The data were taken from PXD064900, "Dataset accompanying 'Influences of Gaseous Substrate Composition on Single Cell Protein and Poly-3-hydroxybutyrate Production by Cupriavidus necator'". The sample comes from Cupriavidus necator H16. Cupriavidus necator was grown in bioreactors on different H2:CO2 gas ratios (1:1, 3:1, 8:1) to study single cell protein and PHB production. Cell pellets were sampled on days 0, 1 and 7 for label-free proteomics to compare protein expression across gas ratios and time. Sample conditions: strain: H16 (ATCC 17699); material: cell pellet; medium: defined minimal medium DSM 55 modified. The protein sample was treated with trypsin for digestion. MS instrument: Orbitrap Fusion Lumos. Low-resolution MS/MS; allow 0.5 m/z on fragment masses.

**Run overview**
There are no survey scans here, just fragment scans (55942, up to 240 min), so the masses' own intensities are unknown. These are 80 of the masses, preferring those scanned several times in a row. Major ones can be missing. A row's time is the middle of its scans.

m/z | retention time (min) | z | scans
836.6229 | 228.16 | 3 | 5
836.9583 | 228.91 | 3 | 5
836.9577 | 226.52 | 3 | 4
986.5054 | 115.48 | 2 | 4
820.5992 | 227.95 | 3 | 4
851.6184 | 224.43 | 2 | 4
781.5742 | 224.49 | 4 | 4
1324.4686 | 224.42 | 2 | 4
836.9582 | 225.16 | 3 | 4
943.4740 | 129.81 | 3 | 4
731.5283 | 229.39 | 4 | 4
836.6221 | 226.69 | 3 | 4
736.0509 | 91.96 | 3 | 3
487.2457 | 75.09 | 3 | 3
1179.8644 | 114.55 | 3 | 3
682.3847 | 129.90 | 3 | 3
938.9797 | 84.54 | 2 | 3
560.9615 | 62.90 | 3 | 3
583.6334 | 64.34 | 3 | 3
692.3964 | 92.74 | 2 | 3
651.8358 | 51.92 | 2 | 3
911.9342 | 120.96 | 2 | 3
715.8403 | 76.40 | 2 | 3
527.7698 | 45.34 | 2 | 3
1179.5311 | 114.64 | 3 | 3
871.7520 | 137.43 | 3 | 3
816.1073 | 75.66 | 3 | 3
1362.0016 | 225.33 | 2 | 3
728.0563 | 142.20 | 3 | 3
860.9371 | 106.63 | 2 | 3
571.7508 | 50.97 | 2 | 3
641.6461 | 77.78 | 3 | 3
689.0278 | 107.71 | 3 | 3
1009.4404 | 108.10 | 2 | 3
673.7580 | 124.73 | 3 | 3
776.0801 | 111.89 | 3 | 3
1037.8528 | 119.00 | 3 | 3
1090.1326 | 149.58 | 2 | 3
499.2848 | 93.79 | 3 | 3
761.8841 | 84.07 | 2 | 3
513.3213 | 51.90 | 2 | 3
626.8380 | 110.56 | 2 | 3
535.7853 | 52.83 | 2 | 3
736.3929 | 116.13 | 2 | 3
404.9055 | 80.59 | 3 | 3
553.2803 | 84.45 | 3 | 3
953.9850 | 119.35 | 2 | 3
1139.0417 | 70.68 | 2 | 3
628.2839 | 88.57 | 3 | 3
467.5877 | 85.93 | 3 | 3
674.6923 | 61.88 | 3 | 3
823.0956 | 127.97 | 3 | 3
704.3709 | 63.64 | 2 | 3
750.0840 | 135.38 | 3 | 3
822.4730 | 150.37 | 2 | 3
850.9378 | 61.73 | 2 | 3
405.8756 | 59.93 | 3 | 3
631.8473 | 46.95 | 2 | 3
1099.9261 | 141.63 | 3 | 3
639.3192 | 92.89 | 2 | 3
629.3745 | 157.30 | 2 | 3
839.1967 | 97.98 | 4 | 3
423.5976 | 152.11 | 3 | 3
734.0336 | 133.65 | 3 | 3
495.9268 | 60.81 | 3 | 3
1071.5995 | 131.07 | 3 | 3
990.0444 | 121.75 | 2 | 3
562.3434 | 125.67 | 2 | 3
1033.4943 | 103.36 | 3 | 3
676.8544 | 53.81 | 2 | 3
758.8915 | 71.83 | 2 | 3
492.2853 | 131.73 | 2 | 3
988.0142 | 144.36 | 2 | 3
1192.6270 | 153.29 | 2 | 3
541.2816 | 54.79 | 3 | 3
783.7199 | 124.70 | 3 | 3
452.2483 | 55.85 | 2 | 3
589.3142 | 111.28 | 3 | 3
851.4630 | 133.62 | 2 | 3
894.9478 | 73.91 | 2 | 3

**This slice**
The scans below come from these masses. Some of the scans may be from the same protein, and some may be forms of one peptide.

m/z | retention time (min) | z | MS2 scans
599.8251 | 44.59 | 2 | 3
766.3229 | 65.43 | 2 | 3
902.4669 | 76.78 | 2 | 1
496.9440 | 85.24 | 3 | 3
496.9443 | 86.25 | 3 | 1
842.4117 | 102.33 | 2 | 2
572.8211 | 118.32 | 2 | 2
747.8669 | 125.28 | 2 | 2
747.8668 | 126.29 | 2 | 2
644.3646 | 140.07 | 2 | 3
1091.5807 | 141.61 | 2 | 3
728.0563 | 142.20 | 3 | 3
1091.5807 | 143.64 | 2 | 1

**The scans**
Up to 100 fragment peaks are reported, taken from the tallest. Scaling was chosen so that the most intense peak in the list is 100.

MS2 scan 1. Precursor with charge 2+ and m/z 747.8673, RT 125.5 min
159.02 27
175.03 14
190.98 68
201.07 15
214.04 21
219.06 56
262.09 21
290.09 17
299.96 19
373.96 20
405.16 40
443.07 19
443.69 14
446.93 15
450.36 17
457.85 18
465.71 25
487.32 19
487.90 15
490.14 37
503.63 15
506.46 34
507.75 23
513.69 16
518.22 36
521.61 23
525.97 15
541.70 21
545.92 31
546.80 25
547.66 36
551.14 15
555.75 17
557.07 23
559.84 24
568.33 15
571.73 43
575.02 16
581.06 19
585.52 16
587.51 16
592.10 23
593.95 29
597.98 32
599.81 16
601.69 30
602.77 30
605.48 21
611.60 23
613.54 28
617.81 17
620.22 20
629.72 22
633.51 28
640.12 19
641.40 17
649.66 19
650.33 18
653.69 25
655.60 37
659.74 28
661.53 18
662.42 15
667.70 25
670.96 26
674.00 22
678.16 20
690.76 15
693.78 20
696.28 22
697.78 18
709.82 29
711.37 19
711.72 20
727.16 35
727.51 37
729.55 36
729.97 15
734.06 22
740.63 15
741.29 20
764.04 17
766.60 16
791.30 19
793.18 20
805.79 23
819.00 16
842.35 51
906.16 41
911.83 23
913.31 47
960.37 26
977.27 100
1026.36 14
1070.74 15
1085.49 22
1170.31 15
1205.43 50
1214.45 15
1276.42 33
Sequence: AFADIADGIDALM(ox)R
How sure: 99%
Competing matches: none
Annotated peaks:
977.27,y9
190.98,a2
219.06,b2
1205.43,y11
906.16,y8
405.16,b4
490.14,a5
518.22,b5
506.46,y4
1276.42,y12
545.92,y10^2+
960.37,y9-17
262.09,a3
791.30,y7
290.09,b3
201.07,b2-18
175.03,y1

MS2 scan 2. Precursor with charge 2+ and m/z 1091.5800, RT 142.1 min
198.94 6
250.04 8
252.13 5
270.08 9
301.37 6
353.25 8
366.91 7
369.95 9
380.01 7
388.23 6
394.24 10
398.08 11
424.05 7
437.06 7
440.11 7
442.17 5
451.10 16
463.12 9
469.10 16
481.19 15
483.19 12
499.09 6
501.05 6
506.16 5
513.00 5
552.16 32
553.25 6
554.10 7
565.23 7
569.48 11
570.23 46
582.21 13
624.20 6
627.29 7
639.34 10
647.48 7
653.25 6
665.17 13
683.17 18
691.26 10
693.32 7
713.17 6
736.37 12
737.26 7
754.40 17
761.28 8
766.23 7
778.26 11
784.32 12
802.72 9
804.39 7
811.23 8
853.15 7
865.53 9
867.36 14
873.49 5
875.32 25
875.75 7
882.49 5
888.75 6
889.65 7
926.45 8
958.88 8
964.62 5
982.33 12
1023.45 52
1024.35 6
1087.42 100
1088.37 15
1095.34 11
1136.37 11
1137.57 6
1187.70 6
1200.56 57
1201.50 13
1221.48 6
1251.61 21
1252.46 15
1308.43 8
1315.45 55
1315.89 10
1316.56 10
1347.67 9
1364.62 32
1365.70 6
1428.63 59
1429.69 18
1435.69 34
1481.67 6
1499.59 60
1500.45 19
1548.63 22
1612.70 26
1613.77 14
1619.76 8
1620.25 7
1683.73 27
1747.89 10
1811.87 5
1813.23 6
Sequence: TPATQAIALDLPDAIANAM(ox)LR
How sure: 99%
Competing matches: none
Annotated peaks:
1087.42,y10
1499.59,y14
1428.63,y13
1200.56,y11
1315.45,y12
570.23,b6
552.16,b6-18
1683.73,y16
1612.70,y15
875.32,y8
1500.45,y14 M+1
1429.69,y13 M+1
683.17,b7
754.40,b8
481.19,b5-18
1088.37,y10 M+1
1613.77,y15 M+1
867.36,b9
665.17,b7-18
1201.50,y11 M+1
736.37,b8-18
982.33,b10
1095.34,b11
1747.89,b18
691.26,y6
270.08,b3 or y2-18
804.39,y7
499.09,b5
198.94,b2
1481.67,y14-18
1811.87,y17
506.16,y4
252.13,b3-18

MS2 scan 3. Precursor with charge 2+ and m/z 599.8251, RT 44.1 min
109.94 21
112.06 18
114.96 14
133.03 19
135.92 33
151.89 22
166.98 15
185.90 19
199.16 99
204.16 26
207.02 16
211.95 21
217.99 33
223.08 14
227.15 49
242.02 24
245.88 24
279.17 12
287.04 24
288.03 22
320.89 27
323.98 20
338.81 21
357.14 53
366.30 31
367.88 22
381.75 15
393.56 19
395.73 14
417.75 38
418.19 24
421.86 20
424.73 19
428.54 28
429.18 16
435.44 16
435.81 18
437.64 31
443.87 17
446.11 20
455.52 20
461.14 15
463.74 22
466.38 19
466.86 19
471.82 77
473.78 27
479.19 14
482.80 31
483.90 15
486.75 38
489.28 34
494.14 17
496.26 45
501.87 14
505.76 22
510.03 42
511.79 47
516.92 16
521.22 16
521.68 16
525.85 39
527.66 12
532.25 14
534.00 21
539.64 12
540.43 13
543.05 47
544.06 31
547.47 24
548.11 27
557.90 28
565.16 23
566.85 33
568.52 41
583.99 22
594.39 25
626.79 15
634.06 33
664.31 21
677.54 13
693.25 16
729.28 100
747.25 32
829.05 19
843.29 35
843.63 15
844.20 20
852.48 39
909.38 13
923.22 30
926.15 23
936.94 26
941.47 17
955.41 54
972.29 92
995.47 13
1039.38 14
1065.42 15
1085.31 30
Sequence: IIENPNGVASGK
How sure: 99%
Competing matches: none
Annotated peaks:
729.28,y8
199.16,a2
972.29,y10
227.15,b2
486.75,y10^2+
843.29,y9
1085.31,y11
204.16,y2
461.14,y5
995.47,b10

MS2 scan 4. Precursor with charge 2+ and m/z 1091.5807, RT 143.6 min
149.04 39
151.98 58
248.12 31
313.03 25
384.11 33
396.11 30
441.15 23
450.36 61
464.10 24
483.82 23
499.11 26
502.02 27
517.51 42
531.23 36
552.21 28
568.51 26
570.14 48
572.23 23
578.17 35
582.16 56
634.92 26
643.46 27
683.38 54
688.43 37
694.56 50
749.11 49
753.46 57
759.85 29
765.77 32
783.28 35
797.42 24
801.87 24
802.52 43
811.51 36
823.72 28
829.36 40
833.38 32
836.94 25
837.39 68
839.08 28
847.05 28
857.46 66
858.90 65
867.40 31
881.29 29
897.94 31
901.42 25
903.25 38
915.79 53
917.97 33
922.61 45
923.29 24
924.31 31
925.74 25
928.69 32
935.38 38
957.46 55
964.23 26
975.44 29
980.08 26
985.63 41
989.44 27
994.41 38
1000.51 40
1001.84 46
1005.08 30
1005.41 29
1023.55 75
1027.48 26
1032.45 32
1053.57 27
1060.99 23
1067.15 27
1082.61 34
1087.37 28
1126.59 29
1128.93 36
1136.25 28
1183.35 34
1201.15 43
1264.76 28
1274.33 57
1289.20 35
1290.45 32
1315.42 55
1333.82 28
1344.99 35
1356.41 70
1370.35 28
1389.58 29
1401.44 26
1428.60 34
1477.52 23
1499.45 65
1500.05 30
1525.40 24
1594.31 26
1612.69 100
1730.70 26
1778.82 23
The same precursor as scan 2, but 2 min later. Shared peaks include scan 2's b6, b7, b9, y10, y12, y13, y14 and y15.
Sequence: TPATQAIALDLPDAIANAM(ox)LR
How sure: 90%
Competing matches: none
Annotated peaks:
1612.69,y15
1499.45,y14
1315.42,y12
683.38,b7
570.14,b6
1082.61,precursor-18^2+
1428.60,y13
867.40,b9
1087.37,y10
552.21,b6-18
499.11,b5
964.23,b10-18
1730.70,b18-17

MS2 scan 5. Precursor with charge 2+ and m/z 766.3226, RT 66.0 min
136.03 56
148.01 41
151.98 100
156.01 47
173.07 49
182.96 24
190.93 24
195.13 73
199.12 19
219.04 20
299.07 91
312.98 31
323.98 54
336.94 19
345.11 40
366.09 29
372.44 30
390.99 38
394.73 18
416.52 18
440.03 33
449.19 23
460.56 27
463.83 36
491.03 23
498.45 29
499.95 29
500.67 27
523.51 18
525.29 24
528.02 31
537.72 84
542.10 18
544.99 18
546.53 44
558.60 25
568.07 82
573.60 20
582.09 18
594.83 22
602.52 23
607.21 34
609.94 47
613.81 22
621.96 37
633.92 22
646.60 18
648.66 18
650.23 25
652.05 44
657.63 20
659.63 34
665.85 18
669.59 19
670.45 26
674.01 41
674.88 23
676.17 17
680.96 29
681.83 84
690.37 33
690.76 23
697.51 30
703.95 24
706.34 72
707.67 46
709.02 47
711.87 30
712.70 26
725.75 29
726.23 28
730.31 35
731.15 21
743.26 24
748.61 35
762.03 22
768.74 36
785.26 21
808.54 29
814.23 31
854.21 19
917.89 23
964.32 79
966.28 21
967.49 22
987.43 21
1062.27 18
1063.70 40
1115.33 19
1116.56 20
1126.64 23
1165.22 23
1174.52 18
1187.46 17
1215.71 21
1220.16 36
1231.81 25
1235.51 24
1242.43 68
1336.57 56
Sequence: M(ox)AADYPEYAEEAR
How sure: 75%
Competing matches: none
Annotated peaks:
568.07,b5
964.32,y8
1242.43,y10
136.03,immonium Y
621.96,y10^2+
190.93,a2
219.04,b2

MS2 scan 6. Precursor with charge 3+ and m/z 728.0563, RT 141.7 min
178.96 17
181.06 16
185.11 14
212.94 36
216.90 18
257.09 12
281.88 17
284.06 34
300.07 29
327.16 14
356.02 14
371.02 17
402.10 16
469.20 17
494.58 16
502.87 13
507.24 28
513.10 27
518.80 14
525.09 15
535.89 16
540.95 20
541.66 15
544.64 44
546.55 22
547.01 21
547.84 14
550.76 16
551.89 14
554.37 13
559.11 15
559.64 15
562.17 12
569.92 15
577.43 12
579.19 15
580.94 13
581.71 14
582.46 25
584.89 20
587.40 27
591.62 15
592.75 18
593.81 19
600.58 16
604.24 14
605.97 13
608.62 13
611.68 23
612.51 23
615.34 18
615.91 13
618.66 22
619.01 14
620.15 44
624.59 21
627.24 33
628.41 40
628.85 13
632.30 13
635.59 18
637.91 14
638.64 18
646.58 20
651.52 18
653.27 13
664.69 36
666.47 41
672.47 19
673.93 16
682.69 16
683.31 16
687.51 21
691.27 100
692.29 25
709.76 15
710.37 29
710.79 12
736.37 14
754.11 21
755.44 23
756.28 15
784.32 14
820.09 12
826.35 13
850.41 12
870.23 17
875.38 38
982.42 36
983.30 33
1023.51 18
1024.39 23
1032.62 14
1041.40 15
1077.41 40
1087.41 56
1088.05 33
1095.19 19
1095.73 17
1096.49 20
The same neutral mass as scan 2, in a different charge state and at about the same time. Recurring here: scan 2's b7, b10, y6, y8 and y10.
Sequence: TPATQAIALDLPDAIANAM(ox)LR
How sure: 99%
Competing matches: none
Annotated peaks:
691.27,y6
1087.41,y10
620.15,y5
544.64,y10^2+
875.38,y8
982.42,b10
692.29,y6 M+1
371.02,b4
181.06,b2-18
683.31,b7
850.41,b9-17

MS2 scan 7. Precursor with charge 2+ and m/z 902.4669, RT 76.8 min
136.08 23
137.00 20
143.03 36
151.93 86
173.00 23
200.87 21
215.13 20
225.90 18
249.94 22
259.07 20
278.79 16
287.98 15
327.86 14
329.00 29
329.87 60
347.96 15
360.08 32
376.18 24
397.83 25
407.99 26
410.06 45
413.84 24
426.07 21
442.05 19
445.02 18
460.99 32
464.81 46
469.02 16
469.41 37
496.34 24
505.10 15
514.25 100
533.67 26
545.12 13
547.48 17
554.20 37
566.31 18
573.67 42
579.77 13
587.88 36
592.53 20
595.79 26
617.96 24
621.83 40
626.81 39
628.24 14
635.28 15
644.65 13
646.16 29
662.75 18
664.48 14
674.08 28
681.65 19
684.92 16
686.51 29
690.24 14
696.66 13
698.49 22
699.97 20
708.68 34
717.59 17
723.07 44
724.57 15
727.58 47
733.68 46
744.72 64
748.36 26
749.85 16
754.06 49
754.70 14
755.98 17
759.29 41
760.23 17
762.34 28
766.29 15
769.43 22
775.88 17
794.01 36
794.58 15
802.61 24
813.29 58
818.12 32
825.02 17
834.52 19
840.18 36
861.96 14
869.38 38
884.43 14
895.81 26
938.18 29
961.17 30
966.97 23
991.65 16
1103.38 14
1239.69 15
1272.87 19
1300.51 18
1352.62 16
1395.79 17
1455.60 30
Sequence: none found

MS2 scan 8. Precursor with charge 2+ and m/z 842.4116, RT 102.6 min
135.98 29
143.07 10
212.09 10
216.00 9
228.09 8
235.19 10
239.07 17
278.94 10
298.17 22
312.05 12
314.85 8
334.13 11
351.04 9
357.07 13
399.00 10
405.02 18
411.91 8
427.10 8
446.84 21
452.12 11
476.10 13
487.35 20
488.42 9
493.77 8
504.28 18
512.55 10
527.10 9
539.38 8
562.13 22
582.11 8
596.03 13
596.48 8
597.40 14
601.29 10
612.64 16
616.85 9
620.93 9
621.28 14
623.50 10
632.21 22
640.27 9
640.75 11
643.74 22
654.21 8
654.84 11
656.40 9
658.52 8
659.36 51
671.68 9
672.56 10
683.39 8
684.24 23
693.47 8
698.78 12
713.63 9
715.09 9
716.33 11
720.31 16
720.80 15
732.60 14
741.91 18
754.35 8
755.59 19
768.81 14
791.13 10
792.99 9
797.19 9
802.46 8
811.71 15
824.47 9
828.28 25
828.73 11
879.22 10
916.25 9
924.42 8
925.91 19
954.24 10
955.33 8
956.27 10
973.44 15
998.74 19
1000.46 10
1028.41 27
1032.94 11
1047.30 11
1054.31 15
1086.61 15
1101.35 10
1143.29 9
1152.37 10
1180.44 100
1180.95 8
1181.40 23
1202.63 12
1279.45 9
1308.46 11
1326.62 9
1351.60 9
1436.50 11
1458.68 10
Sequence: M(ox)SVAVPAGFDYANAVR
How sure: 99%
Competing matches: none
Annotated peaks:
1180.44,y11
135.98,immonium Y
405.02,b4
504.28,b5
973.44,b10-18
768.81,y15^2+
476.10,a5
334.13,b3
601.29,b6
1279.45,y12
640.27,y12^2+
654.21,b7-18

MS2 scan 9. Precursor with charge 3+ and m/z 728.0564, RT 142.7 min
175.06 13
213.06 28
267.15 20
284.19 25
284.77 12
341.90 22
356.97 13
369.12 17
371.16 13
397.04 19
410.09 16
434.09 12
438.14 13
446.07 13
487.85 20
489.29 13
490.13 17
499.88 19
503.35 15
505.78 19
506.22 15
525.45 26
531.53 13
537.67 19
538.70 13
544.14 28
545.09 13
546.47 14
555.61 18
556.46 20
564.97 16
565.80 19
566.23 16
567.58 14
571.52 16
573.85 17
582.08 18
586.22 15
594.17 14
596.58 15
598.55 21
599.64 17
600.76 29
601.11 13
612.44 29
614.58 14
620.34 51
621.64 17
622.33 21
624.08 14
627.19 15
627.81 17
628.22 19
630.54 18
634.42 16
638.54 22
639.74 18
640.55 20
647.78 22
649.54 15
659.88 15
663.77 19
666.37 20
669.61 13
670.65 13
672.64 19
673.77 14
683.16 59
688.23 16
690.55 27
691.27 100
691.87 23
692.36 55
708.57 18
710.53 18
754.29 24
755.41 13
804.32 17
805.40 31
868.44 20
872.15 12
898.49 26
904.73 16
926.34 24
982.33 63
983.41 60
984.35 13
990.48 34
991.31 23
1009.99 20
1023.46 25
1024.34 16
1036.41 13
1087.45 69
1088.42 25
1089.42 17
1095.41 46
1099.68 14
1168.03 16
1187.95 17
The same precursor as scan 6. Recurring here: scan 6's b4, b7, b10, y5, y6 and y10.
Sequence: TPATQAIALDLPDAIANAM(ox)LR
How sure: 99%
Competing matches: none
Annotated peaks:
691.27,y6
1087.45,y10
982.33,b10
683.16,b7
620.34,y5
1095.41,b11
990.48,y9
600.76,y11^2+
544.14,y10^2+
1088.42,y10 M+1
754.29,b8
991.31,y9 M+1
804.32,y7
506.22,y4
755.41,b8 M+1
175.06,y1
371.16,b4

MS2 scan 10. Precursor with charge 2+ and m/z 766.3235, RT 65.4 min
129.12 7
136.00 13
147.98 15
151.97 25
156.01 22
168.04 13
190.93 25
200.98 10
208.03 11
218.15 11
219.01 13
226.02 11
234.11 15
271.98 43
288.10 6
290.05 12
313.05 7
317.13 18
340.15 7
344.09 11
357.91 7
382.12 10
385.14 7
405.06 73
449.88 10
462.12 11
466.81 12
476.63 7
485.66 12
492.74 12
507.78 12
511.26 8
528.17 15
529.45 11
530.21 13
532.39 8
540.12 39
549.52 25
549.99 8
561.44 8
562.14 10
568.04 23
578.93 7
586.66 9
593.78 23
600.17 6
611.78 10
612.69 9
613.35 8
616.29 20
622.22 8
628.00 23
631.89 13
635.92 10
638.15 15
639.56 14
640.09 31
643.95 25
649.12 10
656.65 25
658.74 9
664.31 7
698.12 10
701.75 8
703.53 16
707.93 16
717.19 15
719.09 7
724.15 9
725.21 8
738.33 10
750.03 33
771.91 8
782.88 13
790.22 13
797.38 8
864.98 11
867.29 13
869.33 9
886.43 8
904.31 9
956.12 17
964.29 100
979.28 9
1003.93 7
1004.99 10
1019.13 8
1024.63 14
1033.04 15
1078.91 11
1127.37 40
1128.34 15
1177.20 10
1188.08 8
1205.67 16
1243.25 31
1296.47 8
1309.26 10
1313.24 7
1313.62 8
Sequence: M(ox)AADYPEYAEEAR
How sure: 99%
Competing matches: none
Annotated peaks:
964.29,y8
405.06,b4
271.98,b3-18
1127.37,y9
540.12,a5
190.93,a2
568.04,b5
1128.34,y9 M+1
219.01,b2
136.00,immonium Y
867.29,y7
290.05,b3
200.98,b2-18
738.33,y6
1296.47,y11-17
1313.62,y11
549.99,b5-18
357.91,y3-17

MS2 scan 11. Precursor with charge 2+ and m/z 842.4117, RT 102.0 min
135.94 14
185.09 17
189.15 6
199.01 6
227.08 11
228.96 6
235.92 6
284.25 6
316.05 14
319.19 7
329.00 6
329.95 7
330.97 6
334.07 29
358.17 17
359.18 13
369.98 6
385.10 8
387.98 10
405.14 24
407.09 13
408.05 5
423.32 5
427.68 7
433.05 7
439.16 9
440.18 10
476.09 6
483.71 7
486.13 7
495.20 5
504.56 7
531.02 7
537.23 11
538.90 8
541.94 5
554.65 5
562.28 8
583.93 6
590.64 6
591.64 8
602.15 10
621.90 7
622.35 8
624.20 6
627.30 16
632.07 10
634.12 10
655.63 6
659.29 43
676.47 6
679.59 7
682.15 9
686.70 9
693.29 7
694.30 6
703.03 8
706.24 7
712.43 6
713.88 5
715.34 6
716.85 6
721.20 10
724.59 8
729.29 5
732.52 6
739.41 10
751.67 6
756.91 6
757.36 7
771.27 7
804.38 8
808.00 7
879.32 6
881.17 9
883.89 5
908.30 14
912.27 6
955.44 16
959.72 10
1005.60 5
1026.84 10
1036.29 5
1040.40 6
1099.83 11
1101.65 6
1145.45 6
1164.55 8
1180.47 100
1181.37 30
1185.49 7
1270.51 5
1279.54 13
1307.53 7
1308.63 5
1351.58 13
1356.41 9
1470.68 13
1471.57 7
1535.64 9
Same precursor as scan 8. The peaks in common include scan 8's b3, b4, y11 and y12.
Sequence: M(ox)SVAVPAGFDYANAVR
How sure: 90%
Competing matches: none
Annotated peaks:
1180.47,y11
1181.37,y11 M+1
334.07,b3
405.14,b4
955.44,y8
135.94,immonium Y
316.05,b3-18
1279.54,y12
693.29,y6
486.13,b5-18
729.29,b8

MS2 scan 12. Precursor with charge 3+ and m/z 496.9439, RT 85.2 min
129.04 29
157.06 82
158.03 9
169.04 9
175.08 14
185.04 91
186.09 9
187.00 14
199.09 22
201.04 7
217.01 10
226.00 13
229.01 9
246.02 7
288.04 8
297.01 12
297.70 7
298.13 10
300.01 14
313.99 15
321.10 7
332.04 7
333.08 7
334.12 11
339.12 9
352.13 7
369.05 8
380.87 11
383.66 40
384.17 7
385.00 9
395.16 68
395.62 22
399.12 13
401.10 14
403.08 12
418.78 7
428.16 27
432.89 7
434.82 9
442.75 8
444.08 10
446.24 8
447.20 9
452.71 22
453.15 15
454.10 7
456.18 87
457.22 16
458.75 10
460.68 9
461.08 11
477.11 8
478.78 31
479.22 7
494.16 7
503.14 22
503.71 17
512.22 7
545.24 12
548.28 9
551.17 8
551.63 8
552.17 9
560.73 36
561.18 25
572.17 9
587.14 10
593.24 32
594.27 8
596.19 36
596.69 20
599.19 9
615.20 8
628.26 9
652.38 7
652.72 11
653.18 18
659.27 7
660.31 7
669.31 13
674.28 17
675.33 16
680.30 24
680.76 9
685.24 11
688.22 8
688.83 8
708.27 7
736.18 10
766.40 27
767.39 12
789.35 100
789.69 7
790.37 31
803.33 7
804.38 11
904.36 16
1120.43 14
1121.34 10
Sequence: LALADTDPVHPLAR
How sure: 99%
Competing matches: none
Annotated peaks:
789.35,y7
185.04,b2
456.18,y4
157.06,a2 or y1-18
395.16,y7^2+
596.19,y11^2+
560.73,y10^2+
593.24,y5
452.71,y8^2+
503.14,y9^2+
674.28,y6-18
904.36,y8
457.22,y4 M+1
1120.43,y10
175.08,y1
399.12,b8^2+
652.72,y12^2+
1121.34,y10 M+1
229.01,y2-17 or y4^2+
688.22,y13^2+
369.05,b4
594.27,y5 M+1
246.02,y2
494.16,y9-18^2+

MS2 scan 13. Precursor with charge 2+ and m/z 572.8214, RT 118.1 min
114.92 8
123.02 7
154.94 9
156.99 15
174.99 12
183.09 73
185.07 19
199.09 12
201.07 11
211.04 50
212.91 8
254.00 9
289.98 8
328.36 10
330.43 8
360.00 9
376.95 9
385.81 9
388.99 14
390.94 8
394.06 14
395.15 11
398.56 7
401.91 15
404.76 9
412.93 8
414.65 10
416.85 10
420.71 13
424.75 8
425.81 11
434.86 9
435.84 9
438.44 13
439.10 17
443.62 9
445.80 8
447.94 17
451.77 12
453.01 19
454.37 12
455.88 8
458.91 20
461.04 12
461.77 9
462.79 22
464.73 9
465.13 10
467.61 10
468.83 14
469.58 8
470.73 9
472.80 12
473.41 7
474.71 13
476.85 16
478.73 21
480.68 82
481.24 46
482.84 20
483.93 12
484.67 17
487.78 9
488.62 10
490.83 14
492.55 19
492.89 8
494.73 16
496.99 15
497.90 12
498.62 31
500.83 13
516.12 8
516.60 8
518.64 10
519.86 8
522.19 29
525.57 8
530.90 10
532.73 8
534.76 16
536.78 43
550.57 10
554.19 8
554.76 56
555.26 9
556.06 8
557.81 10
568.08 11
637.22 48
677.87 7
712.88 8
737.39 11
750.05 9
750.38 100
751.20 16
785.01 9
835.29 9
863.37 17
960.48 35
Sequence: LAPILDAFER
How sure: 99%
Competing matches: none
Annotated peaks:
750.38,y6
480.68,y8^2+
637.22,y5
960.48,y8
522.19,y4
185.07,b2
863.37,y7
751.20,y6 M+1
156.99,a2 or y1-18
174.99,y1
516.12,y9^2+

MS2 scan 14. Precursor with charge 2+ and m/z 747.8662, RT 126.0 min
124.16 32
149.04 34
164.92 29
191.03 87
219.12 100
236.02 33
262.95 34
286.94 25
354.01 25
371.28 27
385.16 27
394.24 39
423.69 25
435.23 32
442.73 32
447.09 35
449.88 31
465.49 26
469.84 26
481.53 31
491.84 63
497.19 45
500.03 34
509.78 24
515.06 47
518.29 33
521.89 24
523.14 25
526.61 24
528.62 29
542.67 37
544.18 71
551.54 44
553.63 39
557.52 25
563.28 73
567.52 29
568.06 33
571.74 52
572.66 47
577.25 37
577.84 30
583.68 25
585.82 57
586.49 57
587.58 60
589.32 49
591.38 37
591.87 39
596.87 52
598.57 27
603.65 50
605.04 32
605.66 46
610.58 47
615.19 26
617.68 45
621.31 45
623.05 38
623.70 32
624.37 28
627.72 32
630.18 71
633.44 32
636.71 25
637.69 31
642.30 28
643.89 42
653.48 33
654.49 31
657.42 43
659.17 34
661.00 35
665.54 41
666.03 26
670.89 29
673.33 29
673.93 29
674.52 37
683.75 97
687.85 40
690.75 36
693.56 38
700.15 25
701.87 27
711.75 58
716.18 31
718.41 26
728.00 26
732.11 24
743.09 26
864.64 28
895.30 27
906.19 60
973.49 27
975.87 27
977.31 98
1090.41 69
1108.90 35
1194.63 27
The same precursor as scan 1. The peaks in common include scan 1's b2, b5, y8 and y9.
Sequence: AFADIADGIDALM(ox)R
How sure: 98%
Competing matches: none
Annotated peaks:
219.12,b2
977.31,y9
191.03,a2
1090.41,y10
906.19,y8
589.32,b6
621.31,y5
518.29,b5
435.23,y3

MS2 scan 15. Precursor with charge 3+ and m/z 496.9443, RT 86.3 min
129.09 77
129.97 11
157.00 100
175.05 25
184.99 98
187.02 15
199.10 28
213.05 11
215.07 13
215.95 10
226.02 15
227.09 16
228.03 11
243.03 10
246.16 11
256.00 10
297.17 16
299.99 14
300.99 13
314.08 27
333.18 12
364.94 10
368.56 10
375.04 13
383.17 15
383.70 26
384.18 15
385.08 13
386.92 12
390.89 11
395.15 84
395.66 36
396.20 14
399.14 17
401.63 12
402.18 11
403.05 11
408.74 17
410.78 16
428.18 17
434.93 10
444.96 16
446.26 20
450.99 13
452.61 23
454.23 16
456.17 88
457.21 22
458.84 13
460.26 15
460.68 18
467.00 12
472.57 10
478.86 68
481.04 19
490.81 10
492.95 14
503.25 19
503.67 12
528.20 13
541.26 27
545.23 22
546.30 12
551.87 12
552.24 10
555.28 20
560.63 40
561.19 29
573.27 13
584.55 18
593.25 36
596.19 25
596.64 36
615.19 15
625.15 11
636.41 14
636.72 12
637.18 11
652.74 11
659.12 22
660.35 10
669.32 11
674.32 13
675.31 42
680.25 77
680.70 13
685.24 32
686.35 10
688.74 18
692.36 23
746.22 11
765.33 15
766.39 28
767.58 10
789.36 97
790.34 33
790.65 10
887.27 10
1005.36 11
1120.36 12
The same precursor as scan 12. The peaks in common include scan 12's y5, y7, y7^2+, y8^2+, y9^2+, y10^2+, y11^2+ and y12^2+.
Sequence: LALADTDPVHPLAR
How sure: 99%
Competing matches: none
Annotated peaks:
157.00,a2 or y1-18
184.99,b2
789.36,y7
456.17,y4
395.15,y7^2+
675.31,y6-17
560.63,y10^2+
596.64,y11^2+
593.25,y5
790.34,y7 M+1
175.05,y1
452.61,y8^2+
692.36,y6
457.21,y4 M+1
503.25,y9^2+
399.14,b8^2+
674.32,y6-18
652.74,y12^2+
246.16,y2
1005.36,y9

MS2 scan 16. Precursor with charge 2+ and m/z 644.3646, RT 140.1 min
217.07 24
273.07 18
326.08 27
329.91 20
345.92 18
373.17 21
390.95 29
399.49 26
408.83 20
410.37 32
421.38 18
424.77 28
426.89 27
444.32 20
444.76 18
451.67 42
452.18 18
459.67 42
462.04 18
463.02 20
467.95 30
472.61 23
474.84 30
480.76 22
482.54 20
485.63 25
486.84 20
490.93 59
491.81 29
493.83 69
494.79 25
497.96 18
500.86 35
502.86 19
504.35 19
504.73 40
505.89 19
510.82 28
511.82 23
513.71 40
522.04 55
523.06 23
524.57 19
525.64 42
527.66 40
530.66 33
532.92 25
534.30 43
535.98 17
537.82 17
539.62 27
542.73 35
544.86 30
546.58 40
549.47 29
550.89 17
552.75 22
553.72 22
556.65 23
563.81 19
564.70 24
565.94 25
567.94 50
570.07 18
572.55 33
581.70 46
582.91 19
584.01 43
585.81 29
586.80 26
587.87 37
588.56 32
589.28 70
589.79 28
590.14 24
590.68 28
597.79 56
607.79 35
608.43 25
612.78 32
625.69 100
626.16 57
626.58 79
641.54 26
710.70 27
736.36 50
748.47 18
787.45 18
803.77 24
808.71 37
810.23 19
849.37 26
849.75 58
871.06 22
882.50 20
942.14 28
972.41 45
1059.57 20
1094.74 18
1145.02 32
Sequence: GGNPLLFPFIGR
How sure: 90%
Competing matches: none
Annotated peaks:
589.28,y5
849.75,y7
736.36,y6
326.08,b4
1059.57,y9

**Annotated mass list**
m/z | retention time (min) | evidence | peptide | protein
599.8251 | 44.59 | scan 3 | IIENPNGVASGK | Bifunctional UDP-4-keto-pentose/UDP-xylose synthase (Q0K0P7)
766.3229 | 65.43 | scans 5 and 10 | M(ox)AADYPEYAEEAR | Bifunctional UDP-4-keto-pentose/UDP-xylose synthase (Q0K0P7)
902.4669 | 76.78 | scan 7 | unknown | -
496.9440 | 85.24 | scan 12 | LALADTDPVHPLAR | N-acetyltransferase (Q0K0K8)
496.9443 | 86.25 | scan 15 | LALADTDPVHPLAR | N-acetyltransferase (Q0K0K8)
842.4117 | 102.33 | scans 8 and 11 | M(ox)SVAVPAGFDYANAVR | hisG
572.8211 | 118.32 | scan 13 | LAPILDAFER | hisG
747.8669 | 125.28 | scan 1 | AFADIADGIDALM(ox)R | Bifunctional UDP-4-keto-pentose/UDP-xylose synthase (Q0K0P7)
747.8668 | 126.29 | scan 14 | AFADIADGIDALM(ox)R | Bifunctional UDP-4-keto-pentose/UDP-xylose synthase (Q0K0P7)
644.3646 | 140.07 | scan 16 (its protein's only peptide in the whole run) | GGNPLLFPFIGR | galM (rests on one peptide)
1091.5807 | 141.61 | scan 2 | TPATQAIALDLPDAIANAM(ox)LR | N-acetyltransferase (Q0K0K8)
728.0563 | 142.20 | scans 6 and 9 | TPATQAIALDLPDAIANAM(ox)LR | N-acetyltransferase (Q0K0K8)
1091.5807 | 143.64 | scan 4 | TPATQAIALDLPDAIANAM(ox)LR | N-acetyltransferase (Q0K0K8)

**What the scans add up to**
- Scans 1, 3, 10 and 14: 3 peptides of Bifunctional UDP-4-keto-pentose/UDP-xylose synthase (H16_B1642, Q0K0P7). These scans cover residues 222-247 and 270-282 of its 350 residues. Scan 5 may belong here too.
- Scans 2, 4, 6, 9, 12 and 15: 2 peptides of N-acetyltransferase (H16_B1681, Q0K0K8). These scans cover residues 57-70 and 84-104 of its 366 residues.
- Scans 8, 11 and 13: 2 peptides of ATP phosphoribosyltransferase (hisG, Q0K686). These scans cover residues 105-120 and 209-218 of its 224 residues.